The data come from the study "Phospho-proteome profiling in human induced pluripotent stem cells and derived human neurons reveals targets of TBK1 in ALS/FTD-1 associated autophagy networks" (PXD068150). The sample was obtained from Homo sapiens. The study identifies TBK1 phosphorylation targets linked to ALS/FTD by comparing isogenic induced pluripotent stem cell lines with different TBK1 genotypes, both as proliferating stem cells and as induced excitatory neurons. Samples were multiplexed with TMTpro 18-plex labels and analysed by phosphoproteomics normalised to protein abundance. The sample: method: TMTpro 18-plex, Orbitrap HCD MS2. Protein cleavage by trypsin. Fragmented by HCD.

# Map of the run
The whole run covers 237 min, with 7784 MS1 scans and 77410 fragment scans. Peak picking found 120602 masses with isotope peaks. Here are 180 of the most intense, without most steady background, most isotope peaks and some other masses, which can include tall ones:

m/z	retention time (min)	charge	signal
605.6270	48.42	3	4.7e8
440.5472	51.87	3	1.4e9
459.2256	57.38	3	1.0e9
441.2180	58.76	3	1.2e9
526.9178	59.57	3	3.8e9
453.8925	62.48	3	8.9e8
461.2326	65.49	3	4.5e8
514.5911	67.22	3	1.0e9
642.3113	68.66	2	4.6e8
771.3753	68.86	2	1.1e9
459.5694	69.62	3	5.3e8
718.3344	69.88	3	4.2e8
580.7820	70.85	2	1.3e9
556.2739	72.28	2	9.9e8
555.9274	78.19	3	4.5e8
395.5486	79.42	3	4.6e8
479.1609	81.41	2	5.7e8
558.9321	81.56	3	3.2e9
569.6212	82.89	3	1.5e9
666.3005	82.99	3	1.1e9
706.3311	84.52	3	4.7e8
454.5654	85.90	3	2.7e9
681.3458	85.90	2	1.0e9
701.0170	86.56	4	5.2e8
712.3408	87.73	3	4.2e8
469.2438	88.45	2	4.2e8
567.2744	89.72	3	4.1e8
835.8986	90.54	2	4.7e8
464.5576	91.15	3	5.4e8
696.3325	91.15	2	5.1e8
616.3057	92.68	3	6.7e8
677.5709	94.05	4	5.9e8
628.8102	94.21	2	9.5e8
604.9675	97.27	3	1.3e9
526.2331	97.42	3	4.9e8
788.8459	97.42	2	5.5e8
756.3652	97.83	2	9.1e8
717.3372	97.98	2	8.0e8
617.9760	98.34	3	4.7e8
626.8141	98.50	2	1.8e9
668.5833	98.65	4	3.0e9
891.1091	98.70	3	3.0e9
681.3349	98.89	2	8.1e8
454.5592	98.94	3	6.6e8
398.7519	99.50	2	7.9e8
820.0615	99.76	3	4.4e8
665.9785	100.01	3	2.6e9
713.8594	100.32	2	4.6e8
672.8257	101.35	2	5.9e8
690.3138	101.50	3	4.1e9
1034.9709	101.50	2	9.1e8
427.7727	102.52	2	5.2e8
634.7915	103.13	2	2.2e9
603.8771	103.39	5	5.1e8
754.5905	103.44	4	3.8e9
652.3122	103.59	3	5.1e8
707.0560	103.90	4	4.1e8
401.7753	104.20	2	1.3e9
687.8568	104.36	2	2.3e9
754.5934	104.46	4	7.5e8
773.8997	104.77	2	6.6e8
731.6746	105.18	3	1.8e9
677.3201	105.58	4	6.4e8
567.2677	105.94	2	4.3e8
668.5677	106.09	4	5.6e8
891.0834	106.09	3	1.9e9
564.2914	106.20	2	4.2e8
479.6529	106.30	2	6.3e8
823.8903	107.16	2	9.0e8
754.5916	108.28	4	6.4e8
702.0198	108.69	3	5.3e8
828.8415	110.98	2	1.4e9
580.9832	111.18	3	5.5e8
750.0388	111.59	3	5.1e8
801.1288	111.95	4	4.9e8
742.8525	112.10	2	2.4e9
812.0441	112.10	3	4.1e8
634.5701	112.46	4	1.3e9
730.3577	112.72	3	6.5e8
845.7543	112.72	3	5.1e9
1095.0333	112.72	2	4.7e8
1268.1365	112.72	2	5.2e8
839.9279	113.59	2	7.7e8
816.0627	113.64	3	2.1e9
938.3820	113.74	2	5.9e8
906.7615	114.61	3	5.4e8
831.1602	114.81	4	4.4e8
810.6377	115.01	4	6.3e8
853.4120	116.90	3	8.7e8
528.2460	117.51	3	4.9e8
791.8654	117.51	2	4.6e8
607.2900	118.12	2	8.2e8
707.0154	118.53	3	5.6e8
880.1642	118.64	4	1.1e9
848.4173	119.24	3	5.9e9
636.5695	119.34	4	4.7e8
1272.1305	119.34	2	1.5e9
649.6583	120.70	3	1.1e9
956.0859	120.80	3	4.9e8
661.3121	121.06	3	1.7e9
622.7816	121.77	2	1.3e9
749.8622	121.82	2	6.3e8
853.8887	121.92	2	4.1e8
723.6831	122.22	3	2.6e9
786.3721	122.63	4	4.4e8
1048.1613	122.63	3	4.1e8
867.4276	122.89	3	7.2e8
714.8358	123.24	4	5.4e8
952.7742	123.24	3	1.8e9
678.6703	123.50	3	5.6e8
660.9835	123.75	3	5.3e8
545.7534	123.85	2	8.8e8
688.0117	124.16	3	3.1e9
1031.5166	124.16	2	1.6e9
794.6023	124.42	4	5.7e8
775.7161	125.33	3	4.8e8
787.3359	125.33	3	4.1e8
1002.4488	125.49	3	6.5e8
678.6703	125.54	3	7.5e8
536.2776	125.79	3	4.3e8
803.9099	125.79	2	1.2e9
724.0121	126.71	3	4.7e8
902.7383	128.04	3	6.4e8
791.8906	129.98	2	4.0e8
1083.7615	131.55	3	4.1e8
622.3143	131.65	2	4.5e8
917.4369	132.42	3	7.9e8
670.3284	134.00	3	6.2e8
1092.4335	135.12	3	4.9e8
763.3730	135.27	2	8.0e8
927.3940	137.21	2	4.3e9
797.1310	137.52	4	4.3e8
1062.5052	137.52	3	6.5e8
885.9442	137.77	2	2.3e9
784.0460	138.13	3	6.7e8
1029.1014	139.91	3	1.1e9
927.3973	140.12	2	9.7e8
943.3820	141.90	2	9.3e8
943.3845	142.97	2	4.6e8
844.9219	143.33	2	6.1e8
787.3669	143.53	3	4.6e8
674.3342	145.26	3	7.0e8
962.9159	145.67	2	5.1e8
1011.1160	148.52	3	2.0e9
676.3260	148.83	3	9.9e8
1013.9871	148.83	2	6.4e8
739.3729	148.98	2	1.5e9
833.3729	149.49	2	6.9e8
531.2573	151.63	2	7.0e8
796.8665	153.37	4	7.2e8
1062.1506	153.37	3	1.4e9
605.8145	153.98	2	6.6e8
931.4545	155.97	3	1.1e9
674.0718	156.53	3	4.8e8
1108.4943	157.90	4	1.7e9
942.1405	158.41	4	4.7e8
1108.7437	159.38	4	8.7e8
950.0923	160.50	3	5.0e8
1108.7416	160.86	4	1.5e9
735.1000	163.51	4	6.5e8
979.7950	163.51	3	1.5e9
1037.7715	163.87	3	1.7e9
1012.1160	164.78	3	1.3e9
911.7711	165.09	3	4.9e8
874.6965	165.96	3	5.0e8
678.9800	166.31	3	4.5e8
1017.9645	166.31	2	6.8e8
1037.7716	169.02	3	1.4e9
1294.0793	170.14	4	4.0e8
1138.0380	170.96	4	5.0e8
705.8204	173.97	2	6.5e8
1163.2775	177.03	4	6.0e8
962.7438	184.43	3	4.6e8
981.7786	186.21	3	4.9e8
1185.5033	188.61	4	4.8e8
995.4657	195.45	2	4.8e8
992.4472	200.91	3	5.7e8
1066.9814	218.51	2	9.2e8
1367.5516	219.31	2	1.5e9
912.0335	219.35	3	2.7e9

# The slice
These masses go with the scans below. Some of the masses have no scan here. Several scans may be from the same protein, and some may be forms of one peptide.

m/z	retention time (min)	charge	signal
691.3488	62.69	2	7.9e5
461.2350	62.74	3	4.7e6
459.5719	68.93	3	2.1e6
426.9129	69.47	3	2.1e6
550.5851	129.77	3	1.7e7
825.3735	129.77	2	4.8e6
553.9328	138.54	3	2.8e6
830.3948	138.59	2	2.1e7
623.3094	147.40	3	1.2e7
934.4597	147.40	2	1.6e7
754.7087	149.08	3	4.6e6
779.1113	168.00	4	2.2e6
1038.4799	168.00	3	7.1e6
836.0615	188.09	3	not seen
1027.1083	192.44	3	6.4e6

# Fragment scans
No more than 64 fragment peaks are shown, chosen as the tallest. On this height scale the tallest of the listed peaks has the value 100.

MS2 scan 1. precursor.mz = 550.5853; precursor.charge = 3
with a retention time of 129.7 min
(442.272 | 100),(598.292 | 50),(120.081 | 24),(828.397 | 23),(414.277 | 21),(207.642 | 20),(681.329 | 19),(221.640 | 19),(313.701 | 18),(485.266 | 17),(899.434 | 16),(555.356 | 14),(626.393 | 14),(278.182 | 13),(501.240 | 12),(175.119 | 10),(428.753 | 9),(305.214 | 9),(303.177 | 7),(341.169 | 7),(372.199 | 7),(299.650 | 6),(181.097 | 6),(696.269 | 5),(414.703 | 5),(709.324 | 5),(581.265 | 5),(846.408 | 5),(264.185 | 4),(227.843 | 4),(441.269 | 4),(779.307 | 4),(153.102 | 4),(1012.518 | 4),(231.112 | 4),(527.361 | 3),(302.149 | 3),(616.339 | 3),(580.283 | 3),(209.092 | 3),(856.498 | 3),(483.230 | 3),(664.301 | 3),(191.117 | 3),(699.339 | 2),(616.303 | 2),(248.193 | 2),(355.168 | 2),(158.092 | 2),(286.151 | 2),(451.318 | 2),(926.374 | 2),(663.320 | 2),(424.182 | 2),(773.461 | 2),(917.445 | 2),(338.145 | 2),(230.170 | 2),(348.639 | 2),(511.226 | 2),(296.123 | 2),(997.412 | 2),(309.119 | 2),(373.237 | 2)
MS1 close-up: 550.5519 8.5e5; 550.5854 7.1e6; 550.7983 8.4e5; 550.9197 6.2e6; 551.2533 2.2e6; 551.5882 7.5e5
Peak annotations: 175.12 y1 +R, 303.18 y2 +Q, 696.27 y5 +PES[Phospho], 348.64 y5²⁺, 442.27 b1 +[TMTpro]-H, 221.64 b1²⁺, 555.36 b2 +I, 278.18 b2²⁺, 626.39 b3 +A, 313.70 b3²⁺, 773.46 b4 +F, 158.09 y1-NH3, 286.15 y2-NH3, 372.20 y3-H3PO4, 501.24 y4-H3PO4, 598.29 y5-H3PO4, 299.65 y5-H3PO4²⁺, 779.31 y6-H3PO4, 926.37 y7-H3PO4, 997.41 y8-H3PO4, 856.50 b5-H3PO4, 428.75 b5-H3PO4²⁺, 414.28 a1, 527.36 a2, 120.08 immonium F, 305.21 cleaved tag
Proposed peptide: [TMTpro]-HIAFT[Phospho]PES[Phospho]QR 0.99
Protein: Serine/threonine-protein phosphatase 6 regulatory subunit 3 (PPP6R3, Q5H9R7)

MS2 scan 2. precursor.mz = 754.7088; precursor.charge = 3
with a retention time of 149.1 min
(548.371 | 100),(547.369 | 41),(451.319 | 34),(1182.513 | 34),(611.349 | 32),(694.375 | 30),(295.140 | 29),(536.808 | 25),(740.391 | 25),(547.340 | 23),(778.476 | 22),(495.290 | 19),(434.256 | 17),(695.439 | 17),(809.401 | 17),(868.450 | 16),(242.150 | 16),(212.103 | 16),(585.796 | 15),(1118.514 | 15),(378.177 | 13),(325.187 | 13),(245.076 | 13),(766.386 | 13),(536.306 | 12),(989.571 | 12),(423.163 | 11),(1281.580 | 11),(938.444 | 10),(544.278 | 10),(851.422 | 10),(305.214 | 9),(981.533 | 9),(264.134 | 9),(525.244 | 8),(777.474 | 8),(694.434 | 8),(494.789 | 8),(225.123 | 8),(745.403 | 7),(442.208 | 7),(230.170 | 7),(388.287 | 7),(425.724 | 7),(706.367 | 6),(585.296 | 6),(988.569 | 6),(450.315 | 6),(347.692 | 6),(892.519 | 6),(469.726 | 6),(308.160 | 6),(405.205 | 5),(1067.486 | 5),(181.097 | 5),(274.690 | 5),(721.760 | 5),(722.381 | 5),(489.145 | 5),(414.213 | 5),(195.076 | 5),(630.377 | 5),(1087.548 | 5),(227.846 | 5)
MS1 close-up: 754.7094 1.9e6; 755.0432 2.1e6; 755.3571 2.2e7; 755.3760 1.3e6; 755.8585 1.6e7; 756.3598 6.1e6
Peak annotations: 451.32 y1 +K[TMTpro], 611.35 y2 +C[Carbamidomethyl], 740.39 y3 +E, 868.45 y4 +Q, 981.53 y5 +L, 434.26 b1 +[TMTpro]-E, 547.34 b2 +L, 694.38 b3 +M[Oxidation], 809.40 b4 +D, 938.44 b5 +E, 1067.49 b6 +E, 1182.51 b7 +D, 1281.58 b8 +V, 722.38 y3-H2O, 851.42 y4-NH3, 425.72 y4-H2O²⁺, 630.38 b3-CH4SO, 745.40 b4-CH4SO, 1118.51 b7-CH4SO, 489.15 internal DEED, 305.21 cleaved tag
Proposed peptide: [TMTpro]-ELM[Oxidation]DEEDVLQEC[Carbamidomethyl]K[TMTpro] 0.99
Protein: Serine/threonine-protein phosphatase 6 regulatory subunit 3 (PPP6R3, Q5H9R7)

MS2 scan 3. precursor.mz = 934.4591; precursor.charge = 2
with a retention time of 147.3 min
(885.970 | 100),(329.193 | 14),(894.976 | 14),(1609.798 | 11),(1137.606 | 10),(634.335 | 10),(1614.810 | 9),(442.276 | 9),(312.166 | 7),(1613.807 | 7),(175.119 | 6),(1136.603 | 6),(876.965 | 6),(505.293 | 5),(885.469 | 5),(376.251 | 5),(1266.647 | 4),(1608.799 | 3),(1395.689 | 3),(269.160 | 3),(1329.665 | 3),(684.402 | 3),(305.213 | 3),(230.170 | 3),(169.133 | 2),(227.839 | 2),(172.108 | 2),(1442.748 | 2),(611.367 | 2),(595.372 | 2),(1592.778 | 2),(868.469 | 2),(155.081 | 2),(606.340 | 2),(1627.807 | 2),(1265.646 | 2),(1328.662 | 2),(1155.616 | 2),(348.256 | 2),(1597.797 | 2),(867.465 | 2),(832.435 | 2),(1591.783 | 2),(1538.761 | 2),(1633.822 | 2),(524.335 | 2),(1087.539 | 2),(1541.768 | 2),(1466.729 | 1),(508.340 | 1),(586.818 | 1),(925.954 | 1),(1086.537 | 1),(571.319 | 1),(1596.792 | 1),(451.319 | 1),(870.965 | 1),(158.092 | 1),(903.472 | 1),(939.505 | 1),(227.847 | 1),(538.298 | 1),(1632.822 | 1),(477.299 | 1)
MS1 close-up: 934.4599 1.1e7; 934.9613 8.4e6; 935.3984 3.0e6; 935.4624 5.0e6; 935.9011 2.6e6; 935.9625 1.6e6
Peak annotations: 175.12 y1 +R, 329.19 y3 +PG, 442.28 y4 +L, 571.32 y5 +E, 684.40 y6 +L, 376.25 b1 +[TMTpro]-A, 505.29 b2 +E, 634.34 b3 +E, 832.44 b5 +PT, 903.47 b6 +A, 158.09 y1-NH3, 312.17 y3-NH3, 867.47 y9-H3PO4, 1136.60 y12-H3PO4, 1265.65 y13-H3PO4, 1086.54 b9-H3PO4, 1328.66 b11-H3PO4, 348.26 a1, 477.30 a2, 606.34 a3, 885.47 prec-H3PO4²⁺, 305.21 cleaved tag, 1087.54 b9-H3PO4 iso1
Proposed peptide: [TMTpro]-AEEPTAGGS[Phospho]LELPGR 0.99
Protein: Tyrosine-protein kinase receptor TYRO3 (TYRO3, Q06418)

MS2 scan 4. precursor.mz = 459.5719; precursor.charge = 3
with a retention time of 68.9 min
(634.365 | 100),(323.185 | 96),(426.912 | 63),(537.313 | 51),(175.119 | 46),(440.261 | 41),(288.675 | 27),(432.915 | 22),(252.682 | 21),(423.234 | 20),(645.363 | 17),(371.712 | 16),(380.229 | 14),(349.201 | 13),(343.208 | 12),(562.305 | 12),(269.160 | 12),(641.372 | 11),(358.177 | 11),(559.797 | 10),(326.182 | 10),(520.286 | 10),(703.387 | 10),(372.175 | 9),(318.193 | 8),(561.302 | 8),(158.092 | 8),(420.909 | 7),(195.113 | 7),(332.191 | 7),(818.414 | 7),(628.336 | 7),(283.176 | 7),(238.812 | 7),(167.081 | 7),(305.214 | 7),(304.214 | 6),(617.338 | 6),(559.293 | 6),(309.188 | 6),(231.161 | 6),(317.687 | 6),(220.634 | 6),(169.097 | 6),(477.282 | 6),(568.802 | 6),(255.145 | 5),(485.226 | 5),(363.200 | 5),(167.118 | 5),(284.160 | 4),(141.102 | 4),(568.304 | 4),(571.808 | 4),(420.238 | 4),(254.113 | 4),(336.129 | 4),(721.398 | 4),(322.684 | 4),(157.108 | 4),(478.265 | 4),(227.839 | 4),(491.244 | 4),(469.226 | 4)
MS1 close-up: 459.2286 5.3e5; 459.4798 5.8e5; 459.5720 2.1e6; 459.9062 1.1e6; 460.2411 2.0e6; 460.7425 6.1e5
Peak annotations: 175.12 y1 +R, 343.21 y3 +PA, 440.26 y4 +P, 220.63 y4²⁺, 537.31 y5 +P, 269.16 y5²⁺, 634.37 y6 +P, 317.69 y6²⁺, 231.16 b1²⁺ +[TMTpro]-R, 288.68 b2²⁺ +D, 372.18 b3²⁺ +S[Phospho], 469.23 b5²⁺ +PP, 157.11 y1-H2O, 158.09 y1-NH3, 326.18 y3-NH3, 423.23 y4-NH3, 520.29 y5-NH3, 617.34 y6-NH3, 703.39 y7-H3PO4, 818.41 y8-H3PO4, 645.36 b3-H3PO4, 323.19 b3-H3PO4²⁺, 371.71 b4-H3PO4²⁺, 420.24 b5-H3PO4²⁺, 426.91 prec-H3PO4³⁺, 141.10 internal PA-CO, 167.12 internal PP-CO, 169.10 internal PA, 195.11 internal PP, 363.20 internal PPPA, 305.21 cleaved tag
Proposed peptide: [TMTpro]-RDS[Phospho]PPPPAR 0.99
Protein: Serine/threonine-protein kinase PAK 4 (PAK4, O96013)

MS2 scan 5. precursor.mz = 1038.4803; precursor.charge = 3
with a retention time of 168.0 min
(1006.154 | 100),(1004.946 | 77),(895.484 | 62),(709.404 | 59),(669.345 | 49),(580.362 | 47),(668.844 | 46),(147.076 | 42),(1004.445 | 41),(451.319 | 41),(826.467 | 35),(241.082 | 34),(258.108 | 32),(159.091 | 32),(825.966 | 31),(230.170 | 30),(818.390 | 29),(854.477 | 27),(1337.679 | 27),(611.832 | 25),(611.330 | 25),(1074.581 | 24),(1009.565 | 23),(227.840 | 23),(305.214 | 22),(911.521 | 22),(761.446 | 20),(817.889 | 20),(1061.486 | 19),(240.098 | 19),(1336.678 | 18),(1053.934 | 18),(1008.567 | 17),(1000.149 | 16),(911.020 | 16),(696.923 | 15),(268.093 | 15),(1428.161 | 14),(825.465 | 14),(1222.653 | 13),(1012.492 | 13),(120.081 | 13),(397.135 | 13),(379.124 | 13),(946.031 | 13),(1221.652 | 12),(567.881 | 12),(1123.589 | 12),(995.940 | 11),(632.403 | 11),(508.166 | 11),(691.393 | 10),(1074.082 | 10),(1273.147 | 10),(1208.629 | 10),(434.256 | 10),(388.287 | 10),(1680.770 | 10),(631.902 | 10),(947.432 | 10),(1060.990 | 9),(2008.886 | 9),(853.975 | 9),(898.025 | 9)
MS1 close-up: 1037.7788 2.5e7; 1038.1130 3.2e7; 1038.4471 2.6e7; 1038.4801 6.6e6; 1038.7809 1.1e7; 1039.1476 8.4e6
Peak annotations: 451.32 y1 +K[TMTpro], 580.36 y2 +E, 709.40 y3 +E, 895.48 y4 +W, 1008.57 y5 +I, 1123.59 y6 +D, 434.26 b1 +[TMTpro]-E, 1221.65 b7, 611.33 b7²⁺, 1336.68 b8 +D, 668.84 b8²⁺, 691.39 y3-H2O, 817.89 b12-H3PO4²⁺, 1004.45 b15-H3PO4²⁺, 1060.99 b16-H3PO4²⁺, 120.08 immonium F, 159.09 immonium W, 305.21 cleaved tag, 611.83 b7²⁺ iso1, 669.35 b8²⁺ iso1, 818.39 b12-H3PO4²⁺ iso1, 1004.95 b15-H3PO4²⁺ iso1, 1061.49 b16-H3PO4²⁺ iso1, 1222.65 b7 iso1, 1337.68 b8 iso1
Proposed peptide: [TMTpro]-ERIQQFDDGGS[Phospho]DEEDIWEEK[TMTpro] 0.99
Protein: Serine/threonine-protein phosphatase 6 regulatory subunit 3 (PPP6R3, Q5H9R7)

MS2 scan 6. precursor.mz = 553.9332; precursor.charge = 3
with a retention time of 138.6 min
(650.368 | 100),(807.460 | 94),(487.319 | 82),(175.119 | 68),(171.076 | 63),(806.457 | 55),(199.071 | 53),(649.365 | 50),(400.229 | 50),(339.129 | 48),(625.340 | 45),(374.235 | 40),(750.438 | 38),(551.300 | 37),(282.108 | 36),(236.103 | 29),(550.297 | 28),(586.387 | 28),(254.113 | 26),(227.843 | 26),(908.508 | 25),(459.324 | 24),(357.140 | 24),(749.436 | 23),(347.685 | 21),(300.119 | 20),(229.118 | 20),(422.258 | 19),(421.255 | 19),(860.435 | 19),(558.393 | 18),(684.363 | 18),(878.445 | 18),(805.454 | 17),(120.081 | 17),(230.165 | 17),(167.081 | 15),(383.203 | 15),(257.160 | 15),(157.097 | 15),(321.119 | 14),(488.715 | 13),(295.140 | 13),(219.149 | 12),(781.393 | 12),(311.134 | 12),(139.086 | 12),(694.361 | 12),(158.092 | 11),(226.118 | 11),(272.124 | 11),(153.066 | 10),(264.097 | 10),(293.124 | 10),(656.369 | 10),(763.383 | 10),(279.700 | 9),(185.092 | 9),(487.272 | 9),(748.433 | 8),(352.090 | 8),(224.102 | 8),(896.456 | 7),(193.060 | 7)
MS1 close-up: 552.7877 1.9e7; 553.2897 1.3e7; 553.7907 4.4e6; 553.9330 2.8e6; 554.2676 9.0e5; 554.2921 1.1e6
Peak annotations: 175.12 y1 +R, 400.23 y3 +PQ, 625.34 y5 +PQ, 488.72 y8²⁺ +PSS[Phospho], 684.36 b3 +[TMTpro]-S[Phospho]IV, 158.09 y1-NH3, 383.20 y3-NH3, 694.36 y6-H3PO4, 347.69 y6-H3PO4²⁺, 781.39 y7-H3PO4, 878.45 y8-H3PO4, 487.32 b2-H3PO4, 586.39 b3-H3PO4, 656.37 a3, 352.09 internal PSS[Phospho]
Proposed peptide: [TMTpro]-S[Phospho]IVPSS[Phospho]PQPQR 0.99
Protein: Stromal interaction molecule 2 (STIM2, Q9P246)

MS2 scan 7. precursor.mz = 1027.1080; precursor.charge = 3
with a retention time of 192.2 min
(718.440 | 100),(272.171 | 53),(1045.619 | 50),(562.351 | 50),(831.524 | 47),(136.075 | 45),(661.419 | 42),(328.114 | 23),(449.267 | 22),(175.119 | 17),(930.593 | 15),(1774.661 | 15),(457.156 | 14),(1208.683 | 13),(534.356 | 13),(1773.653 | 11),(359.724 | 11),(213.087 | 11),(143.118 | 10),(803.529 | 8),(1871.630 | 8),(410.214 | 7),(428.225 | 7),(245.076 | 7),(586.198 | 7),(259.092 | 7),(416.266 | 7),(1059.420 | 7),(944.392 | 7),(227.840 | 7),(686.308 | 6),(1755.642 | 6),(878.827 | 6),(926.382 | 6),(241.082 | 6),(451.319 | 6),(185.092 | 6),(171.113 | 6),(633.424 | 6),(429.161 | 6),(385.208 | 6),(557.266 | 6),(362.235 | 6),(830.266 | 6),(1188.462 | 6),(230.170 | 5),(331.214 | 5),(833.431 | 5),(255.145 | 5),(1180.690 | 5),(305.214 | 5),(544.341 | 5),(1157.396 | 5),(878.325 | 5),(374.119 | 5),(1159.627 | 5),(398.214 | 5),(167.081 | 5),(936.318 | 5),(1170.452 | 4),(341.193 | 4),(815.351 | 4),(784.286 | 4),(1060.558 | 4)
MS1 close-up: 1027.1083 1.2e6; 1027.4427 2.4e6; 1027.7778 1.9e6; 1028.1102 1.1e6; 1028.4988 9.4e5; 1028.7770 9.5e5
Peak annotations: 175.12 y1 +R, 272.17 y2 +P, 784.29 y6, 1157.40 y9 +DEE, 1871.63 y15, 936.32 y15²⁺, 362.24 b1 +[TMTpro]-G, 449.27 b2 +S, 562.35 b3 +L, 661.42 b4 +V, 718.44 b5 +G, 831.52 b6 +L, 930.59 b7 +V, 1045.62 b8 +D, 1208.68 b9 +Y, 255.15 y2-NH3, 341.19 y3-H3PO4, 428.23 y4-H3PO4, 557.27 y5-H3PO4, 686.31 y6-H3PO4, 815.35 y7-H3PO4, 944.39 y8-H3PO4, 1059.42 y9-H3PO4, 1188.46 y10-H3PO4, 1773.65 y15-H3PO4, 544.34 b3-H2O, 534.36 a3, 633.42 a4, 803.53 a6, 1180.69 a9, 143.12 internal GL-CO, 171.11 internal GL, 185.09 internal PD-CO, 213.09 internal PD, 241.08 internal EE-H2O, 245.08 internal DE, 259.09 internal EE, 328.11 internal PDD, 374.12 internal DEE, 385.21 internal GLVD, 457.16 internal PDDE, 586.20 internal PDDEE, 136.08 immonium Y, 305.21 cleaved tag, 1774.66 y15-H3PO4 iso1
Proposed peptide: [TMTpro]-GSLVGLVDYPDDEEEDEEEESS[Phospho]PR 0.95
Protein: Serine/threonine-protein phosphatase 4 regulatory subunit 3B (PPP4R3B, Q5MIZ7)

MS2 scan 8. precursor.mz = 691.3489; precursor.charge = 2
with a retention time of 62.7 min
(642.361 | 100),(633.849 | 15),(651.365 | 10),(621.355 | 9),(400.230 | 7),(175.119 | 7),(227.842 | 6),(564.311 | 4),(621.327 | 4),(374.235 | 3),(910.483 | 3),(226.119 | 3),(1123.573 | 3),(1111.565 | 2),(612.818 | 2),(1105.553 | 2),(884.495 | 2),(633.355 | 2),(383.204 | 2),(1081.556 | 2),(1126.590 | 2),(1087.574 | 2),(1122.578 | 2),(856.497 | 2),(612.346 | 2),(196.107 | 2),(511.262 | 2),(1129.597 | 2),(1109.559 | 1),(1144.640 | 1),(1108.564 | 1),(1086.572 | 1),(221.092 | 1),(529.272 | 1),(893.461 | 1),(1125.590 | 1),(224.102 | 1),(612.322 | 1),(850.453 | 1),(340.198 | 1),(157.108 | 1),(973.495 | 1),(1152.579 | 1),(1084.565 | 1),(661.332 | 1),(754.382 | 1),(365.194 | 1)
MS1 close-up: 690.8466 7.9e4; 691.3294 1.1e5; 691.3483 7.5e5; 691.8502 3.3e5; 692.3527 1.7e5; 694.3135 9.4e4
Peak annotations: 175.12 y1 +R, 400.23 y3 +PQ, 529.27 y4 +E, 910.48 y7 +PQR, 157.11 y1-H2O, 383.20 y3-NH3, 511.26 y4-H2O, 893.46 y7-NH3, 884.50 b5-H3PO4, 642.36 prec-H3PO4²⁺, 226.12 internal PQ
Proposed peptide: [TMTpro]-S[Phospho]PQREPQR 0.98
Protein: Serine/threonine-protein kinase PAK 4 (PAK4, O96013)

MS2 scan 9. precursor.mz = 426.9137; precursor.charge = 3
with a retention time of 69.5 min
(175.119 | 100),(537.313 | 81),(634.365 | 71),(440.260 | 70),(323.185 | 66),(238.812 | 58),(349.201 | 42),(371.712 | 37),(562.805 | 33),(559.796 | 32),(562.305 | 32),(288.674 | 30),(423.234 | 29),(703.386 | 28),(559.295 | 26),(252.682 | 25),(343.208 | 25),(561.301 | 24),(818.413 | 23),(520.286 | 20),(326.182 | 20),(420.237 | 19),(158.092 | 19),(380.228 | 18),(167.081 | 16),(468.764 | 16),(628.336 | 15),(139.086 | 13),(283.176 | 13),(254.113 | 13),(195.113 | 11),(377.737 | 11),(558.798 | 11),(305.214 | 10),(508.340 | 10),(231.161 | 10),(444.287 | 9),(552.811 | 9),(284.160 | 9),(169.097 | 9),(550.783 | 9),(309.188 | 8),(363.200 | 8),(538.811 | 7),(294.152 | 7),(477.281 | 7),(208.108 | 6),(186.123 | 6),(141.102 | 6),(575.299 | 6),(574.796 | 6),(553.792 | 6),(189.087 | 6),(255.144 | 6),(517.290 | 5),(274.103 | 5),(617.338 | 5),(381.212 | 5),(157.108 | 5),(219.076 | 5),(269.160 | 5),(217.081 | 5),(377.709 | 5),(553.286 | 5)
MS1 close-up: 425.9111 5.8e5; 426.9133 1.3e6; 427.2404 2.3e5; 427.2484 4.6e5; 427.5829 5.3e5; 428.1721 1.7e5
Relative to scan 4, this peptide measures about 97.97 Da lighter. Shared peaks include that scan's b1²⁺, b2²⁺, y1, y3, y4, y5, y5²⁺ and y6. Shifted by that mass, divided by the ion's charge: that scan's b3²⁺ to 323.19, b5²⁺ to 420.24.
Peak annotations: 175.12 y1 +R, 343.21 y3 +PA, 440.26 y4 +P, 537.31 y5 +P, 269.16 y5²⁺, 634.37 y6 +P, 703.39 y7 +S[Dehydrated], 818.41 y8 +D, 231.16 b1²⁺ +[TMTpro]-R, 288.67 b2²⁺ +D, 323.19 b3²⁺ +S[Dehydrated], 371.71 b4²⁺ +P, 420.24 b5²⁺ +P, 468.76 b6²⁺ +P, 517.29 b7²⁺ +P, 552.81 b8²⁺ +A, 157.11 y1-H2O, 158.09 y1-NH3, 326.18 y3-NH3, 423.23 y4-NH3, 520.29 y5-NH3, 617.34 y6-NH3, 628.34 b3-NH3, 363.20 b4-NH3²⁺, 139.09 internal S[Dehydrated]P-CO, 141.10 internal PA-CO, 167.08 internal S[Dehydrated]P, 169.10 internal PA, 195.11 internal PP, 305.21 cleaved tag
Proposed peptide: [TMTpro]-RDS[Dehydrated]PPPPAR 0.90
Protein: Serine/threonine-protein kinase PAK 4 (PAK4, O96013)

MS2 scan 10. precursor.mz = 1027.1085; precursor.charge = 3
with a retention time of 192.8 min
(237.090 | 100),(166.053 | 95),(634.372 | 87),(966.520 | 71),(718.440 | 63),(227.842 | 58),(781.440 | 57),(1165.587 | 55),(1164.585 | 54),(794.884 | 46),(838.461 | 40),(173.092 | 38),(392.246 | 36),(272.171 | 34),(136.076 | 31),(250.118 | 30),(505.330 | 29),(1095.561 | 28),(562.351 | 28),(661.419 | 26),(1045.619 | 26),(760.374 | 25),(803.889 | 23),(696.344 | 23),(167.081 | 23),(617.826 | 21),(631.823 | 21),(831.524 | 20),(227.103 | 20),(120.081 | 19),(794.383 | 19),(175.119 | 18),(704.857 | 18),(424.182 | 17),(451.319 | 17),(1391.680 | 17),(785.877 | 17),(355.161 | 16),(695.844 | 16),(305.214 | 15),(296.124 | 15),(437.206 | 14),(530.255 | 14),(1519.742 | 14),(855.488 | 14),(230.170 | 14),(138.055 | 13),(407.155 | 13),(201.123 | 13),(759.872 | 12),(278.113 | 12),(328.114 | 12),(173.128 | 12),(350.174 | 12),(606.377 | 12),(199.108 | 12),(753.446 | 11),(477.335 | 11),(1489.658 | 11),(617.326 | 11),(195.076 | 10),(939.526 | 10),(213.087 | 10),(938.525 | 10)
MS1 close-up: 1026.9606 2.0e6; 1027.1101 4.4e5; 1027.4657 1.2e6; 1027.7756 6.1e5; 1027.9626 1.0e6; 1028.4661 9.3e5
Peak annotations: 175.12 y1 +R, 272.17 y2 +P, 562.35 b3 +[TMTpro]-GSL, 661.42 b4 +V, 718.44 b5 +G, 831.52 b6 +L, 1045.62 b8 +VD, 136.08 immonium Y, 305.21 cleaved tag
Proposed peptide: [TMTpro]-GSLVGLVDYPDDEEEDEEEESS[Phospho]PR 0.35 / [TMTpro]-GSLVGLVDYPDDEEEDEEEES[Phospho]SPR 0.30 / [TMTpro]-GSLVGLVDY[Phospho]PDDEEEDEEEESSPR 0.25
Too few site-determining ions to place the modification firmly.
Protein: Serine/threonine-protein phosphatase 4 regulatory subunit 3B (PPP4R3B, Q5MIZ7)

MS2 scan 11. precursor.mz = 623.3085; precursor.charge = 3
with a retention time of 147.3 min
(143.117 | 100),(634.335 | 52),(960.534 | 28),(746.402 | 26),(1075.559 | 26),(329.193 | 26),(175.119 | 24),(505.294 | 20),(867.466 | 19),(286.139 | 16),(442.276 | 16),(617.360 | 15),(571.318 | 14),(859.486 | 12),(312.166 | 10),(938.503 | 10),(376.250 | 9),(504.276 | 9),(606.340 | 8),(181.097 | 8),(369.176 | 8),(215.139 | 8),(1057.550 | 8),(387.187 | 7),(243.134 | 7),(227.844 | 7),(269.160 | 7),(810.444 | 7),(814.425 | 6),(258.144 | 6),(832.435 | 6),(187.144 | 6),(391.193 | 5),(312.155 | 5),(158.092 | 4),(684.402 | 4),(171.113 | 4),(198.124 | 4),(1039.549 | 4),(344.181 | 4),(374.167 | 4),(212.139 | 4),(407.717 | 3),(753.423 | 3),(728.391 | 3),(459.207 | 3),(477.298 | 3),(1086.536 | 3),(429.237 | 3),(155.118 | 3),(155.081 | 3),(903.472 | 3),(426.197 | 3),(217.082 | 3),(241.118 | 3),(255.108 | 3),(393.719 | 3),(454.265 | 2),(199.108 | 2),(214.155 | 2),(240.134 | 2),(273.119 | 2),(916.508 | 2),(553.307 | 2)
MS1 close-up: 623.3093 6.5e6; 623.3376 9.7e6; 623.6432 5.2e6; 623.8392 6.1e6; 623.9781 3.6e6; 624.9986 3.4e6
Same neutral mass as scan 3, in a different charge state and at about the same time. Recurring here: scan 3's b3, b5, b6, y1, y3, y4, y5 and y6.
Peak annotations: 175.12 y1 +R, 329.19 y3 +PG, 442.28 y4 +L, 571.32 y5 +E, 684.40 y6 +L, 376.25 b1 +[TMTpro]-A, 505.29 b2 +E, 634.34 b3 +E, 832.44 b5 +PT, 903.47 b6 +A, 158.09 y1-NH3, 312.17 y3-NH3, 553.31 y5-H2O, 753.42 y7-H3PO4, 810.44 y8-H3PO4, 867.47 y9-H3PO4, 938.50 y10-H3PO4, 1039.55 y11-H3PO4, 814.43 b5-H2O, 1086.54 b9-H3PO4, 477.30 a2, 606.34 a3, 155.08 internal PG, 171.11 internal PT-CO, 181.10 internal PT-H2O, 199.11 internal PT, 215.14 internal LE-CO, 243.13 internal LE
Proposed peptide: [TMTpro]-AEEPTAGGS[Phospho]LELPGR 0.99
Protein: Tyrosine-protein kinase receptor TYRO3 (TYRO3, Q06418)

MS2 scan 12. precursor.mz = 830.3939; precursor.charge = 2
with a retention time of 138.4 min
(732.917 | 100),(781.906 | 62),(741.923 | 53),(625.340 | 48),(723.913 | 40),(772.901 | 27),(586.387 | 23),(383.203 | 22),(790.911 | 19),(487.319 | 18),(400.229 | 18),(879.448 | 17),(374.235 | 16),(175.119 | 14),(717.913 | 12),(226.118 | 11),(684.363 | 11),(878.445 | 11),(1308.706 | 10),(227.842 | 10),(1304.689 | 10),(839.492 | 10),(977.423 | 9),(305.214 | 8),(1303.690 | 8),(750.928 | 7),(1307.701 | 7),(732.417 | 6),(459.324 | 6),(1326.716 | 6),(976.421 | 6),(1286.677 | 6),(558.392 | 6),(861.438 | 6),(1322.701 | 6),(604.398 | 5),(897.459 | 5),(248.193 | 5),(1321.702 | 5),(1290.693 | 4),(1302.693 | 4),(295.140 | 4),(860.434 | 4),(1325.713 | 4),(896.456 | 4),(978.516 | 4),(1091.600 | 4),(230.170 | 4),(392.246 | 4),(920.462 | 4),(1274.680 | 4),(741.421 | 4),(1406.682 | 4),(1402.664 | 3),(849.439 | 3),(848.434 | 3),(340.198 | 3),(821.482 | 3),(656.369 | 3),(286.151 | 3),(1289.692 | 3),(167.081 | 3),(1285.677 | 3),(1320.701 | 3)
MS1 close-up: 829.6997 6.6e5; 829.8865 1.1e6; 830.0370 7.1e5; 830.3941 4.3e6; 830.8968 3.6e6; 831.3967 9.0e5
Same neutral mass as scan 6, in a different charge state and at about the same time. Recurring here: that scan's b3, y1, y3 and y5.
Peak annotations: 175.12 y1 +R, 400.23 y3 +PQ, 625.34 y5 +PQ, 976.42 y8 +PSS[Phospho], 684.36 b3 +[TMTpro]-S[Phospho]IV, 286.15 y2-NH3, 383.20 y3-NH3, 878.45 y8-H3PO4, 487.32 b2-H3PO4, 586.39 b3-H3PO4, 656.37 a3, 305.21 cleaved tag
Proposed peptide: [TMTpro]-S[Phospho]IVPSS[Phospho]PQPQR 0.85 / [TMTpro]-S[Phospho]IVPS[Phospho]SPQPQR 0.10
Too few site-determining ions to place the modification firmly.
Protein: Stromal interaction molecule 2 (STIM2, Q9P246)

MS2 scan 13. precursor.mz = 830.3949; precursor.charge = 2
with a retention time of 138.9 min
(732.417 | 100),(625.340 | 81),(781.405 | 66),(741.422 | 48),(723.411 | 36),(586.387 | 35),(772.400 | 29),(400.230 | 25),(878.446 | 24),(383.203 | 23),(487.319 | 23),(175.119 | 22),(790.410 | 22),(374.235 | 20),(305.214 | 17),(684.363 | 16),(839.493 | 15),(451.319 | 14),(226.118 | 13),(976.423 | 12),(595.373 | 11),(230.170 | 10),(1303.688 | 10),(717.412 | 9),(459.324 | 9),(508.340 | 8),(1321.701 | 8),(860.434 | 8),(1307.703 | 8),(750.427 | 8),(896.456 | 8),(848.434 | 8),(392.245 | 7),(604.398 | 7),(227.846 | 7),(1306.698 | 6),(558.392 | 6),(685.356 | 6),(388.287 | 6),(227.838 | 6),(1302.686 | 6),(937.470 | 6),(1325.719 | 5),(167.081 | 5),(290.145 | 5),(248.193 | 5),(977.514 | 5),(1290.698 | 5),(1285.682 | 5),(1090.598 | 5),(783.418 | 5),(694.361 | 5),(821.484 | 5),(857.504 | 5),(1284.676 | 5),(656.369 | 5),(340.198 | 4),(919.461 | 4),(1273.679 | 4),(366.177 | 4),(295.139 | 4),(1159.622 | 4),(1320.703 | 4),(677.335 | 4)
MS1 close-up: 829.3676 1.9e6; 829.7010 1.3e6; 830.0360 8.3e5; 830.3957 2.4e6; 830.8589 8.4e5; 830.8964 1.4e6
Same precursor as scan 12. Recurring here: that scan's b3, y1, y3, y5 and y8.
Peak annotations: 175.12 y1 +R, 400.23 y3 +PQ, 625.34 y5 +PQ, 976.42 y8 +PSS[Phospho], 684.36 b3 +[TMTpro]-S[Phospho]IV, 383.20 y3-NH3, 694.36 y6-H3PO4, 878.45 y8-H3PO4, 977.51 y9-H3PO4, 1090.60 y10-H3PO4, 487.32 b2-H3PO4, 586.39 b3-H3PO4, 937.47 b6-H3PO4, 656.37 a3, 305.21 cleaved tag
Proposed peptide: [TMTpro]-S[Phospho]IVPSS[Phospho]PQPQR 0.98
Protein: Stromal interaction molecule 2 (STIM2, Q9P246)

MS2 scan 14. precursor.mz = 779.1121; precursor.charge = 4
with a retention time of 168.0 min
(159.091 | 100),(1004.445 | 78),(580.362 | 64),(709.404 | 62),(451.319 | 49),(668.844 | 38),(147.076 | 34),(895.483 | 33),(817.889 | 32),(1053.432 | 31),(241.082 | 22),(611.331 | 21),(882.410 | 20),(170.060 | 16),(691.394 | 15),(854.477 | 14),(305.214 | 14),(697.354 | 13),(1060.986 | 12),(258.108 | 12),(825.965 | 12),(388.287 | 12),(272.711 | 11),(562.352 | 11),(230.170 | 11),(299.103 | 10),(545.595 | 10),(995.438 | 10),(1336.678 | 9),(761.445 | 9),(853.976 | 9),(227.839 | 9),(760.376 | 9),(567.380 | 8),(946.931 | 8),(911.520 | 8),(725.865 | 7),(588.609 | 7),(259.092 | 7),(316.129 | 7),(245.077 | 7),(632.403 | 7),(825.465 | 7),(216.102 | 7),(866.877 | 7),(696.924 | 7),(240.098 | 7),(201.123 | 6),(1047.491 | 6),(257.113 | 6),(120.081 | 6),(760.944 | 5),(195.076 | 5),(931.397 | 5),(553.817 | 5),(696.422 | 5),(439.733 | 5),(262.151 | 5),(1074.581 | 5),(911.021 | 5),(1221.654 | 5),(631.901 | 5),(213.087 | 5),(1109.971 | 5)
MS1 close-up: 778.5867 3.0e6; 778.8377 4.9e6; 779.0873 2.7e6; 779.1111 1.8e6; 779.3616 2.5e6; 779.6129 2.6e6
Same neutral mass as scan 5, at another charge and at about the same time. Recurring here: that scan's b7, b7²⁺, b8, b8²⁺, y1, y2, y3 and y4.
Peak annotations: 451.32 y1 +K[TMTpro], 580.36 y2 +E, 709.40 y3 +E, 895.48 y4 +W, 553.82 b6²⁺, 1221.65 b7 +D, 611.33 b7²⁺, 1336.68 b8 +D, 668.84 b8²⁺, 697.35 b9²⁺ +G, 725.87 b10²⁺ +G, 866.88 b12²⁺ +S[Phospho]D, 931.40 b13²⁺ +E, 1053.43 b15²⁺ +ED, 1109.97 b16²⁺ +I, 562.35 y2-H2O, 691.39 y3-H2O, 439.73 y4-NH3²⁺, 760.38 b11-H3PO4²⁺, 817.89 b12-H3PO4²⁺, 882.41 b13-H3PO4²⁺, 946.93 b14-H3PO4²⁺, 1004.45 b15-H3PO4²⁺, 1060.99 b16-H3PO4²⁺, 241.08 internal EE-H2O, 245.08 internal DE, 259.09 internal EE, 316.13 internal WE, 120.08 immonium F, 159.09 immonium W, 305.21 cleaved tag
Proposed peptide: [TMTpro]-ERIQQFDDGGS[Phospho]DEEDIWEEK[TMTpro] 0.99
Protein: Serine/threonine-protein phosphatase 6 regulatory subunit 3 (PPP6R3, Q5H9R7)

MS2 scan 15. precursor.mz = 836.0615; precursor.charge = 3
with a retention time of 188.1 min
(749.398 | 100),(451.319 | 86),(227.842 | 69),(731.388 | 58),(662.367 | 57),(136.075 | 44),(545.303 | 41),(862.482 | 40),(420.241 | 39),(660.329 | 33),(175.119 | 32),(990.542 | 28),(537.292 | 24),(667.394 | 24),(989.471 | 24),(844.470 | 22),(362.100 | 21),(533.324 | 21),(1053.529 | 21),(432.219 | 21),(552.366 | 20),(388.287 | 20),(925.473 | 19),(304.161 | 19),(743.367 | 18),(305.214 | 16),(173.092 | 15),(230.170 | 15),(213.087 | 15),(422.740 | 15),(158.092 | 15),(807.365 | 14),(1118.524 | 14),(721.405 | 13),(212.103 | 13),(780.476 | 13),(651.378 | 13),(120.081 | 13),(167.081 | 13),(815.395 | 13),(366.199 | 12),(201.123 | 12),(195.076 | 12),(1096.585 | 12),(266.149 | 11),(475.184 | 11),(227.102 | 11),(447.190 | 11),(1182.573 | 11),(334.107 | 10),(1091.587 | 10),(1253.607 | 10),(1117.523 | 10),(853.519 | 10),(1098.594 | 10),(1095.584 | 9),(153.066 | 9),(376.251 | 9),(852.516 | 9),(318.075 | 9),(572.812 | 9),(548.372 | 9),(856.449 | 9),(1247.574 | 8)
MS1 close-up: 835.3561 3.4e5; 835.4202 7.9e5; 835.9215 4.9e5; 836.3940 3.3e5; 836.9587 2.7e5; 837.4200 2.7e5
Peak annotations: 175.12 y1 +R, 304.16 y2 +E, 432.22 y3 +Q, 545.30 y4 +L, 660.33 y5 +D, 807.37 y6 +M[Oxidation], 420.24 b1 +[TMTpro]-D, 533.32 b2 +L, 662.37 b3 +E, 749.40 b4 +S, 862.48 b5 +L, 990.54 b6 +Q, 1091.59 b7 +T, 158.09 y1-NH3, 743.37 y6-CH4SO, 856.45 y7-CH4SO, 989.47 y8-H3PO4, 1117.52 y9-H3PO4, 731.39 b4-H2O, 844.47 b5-H2O, 721.41 a4, 173.09 internal TA, 201.12 internal SL, 305.21 cleaved tag, 1118.52 y9-H3PO4 iso1
Proposed peptide: [TMTpro]-DLESLQTAEQS[Phospho]LM[Oxidation]DLQER 0.95
Protein: Stromal interaction molecule 2 (STIM2, Q9P246)

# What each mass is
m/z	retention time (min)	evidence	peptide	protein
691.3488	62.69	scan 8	[TMTpro]-S[Phospho]PQREPQR	PAK4
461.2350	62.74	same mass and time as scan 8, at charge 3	[TMTpro]-S[Phospho]PQREPQR	PAK4
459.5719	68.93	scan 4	[TMTpro]-RDS[Phospho]PPPPAR	PAK4
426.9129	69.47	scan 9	[TMTpro]-RDS[Dehydrated]PPPPAR	PAK4
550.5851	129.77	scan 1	[TMTpro]-HIAFT[Phospho]PES[Phospho]QR	PPP6R3
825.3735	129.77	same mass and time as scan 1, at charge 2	[TMTpro]-HIAFT[Phospho]PES[Phospho]QR	PPP6R3
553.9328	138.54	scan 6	[TMTpro]-S[Phospho]IVPSS[Phospho]PQPQR	STIM2
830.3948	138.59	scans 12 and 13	[TMTpro]-S[Phospho]IVPSS[Phospho]PQPQR	STIM2
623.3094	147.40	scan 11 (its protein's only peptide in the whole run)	[TMTpro]-AEEPTAGGS[Phospho]LELPGR	TYRO3 (rests on one peptide)
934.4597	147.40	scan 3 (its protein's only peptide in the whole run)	[TMTpro]-AEEPTAGGS[Phospho]LELPGR	TYRO3 (rests on one peptide)
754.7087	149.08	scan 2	[TMTpro]-ELM[Oxidation]DEEDVLQEC[Carbamidomethyl]K[TMTpro]	PPP6R3
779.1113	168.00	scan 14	[TMTpro]-ERIQQFDDGGS[Phospho]DEEDIWEEK[TMTpro]	PPP6R3
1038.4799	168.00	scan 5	[TMTpro]-ERIQQFDDGGS[Phospho]DEEDIWEEK[TMTpro]	PPP6R3
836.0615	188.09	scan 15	[TMTpro]-DLESLQTAEQS[Phospho]LM[Oxidation]DLQER	STIM2
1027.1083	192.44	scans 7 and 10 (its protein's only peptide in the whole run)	[TMTpro]-GSLVGLVDYPDDEEEDEEEESS[Phospho]PR	PPP4R3B (rests on one peptide)

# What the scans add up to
- Scans 1, 2, 5 and 14: 3 peptides of Serine/threonine-protein phosphatase 6 regulatory subunit 3 (PPP6R3, Q5H9R7). These scans cover residues 26-38 and 607-636 of its 873 residues.
- Scans 4, 8 and 9: 2 peptides of Serine/threonine-protein kinase PAK 4 (PAK4, O96013). These scans cover residues 102-110 and 291-298 of its 591 residues.
- Scans 6, 12, 13 and 15: 2 peptides of Stromal interaction molecule 2 (STIM2, Q9P246). These scans cover residues 251-268 and 518-528 of its 746 residues.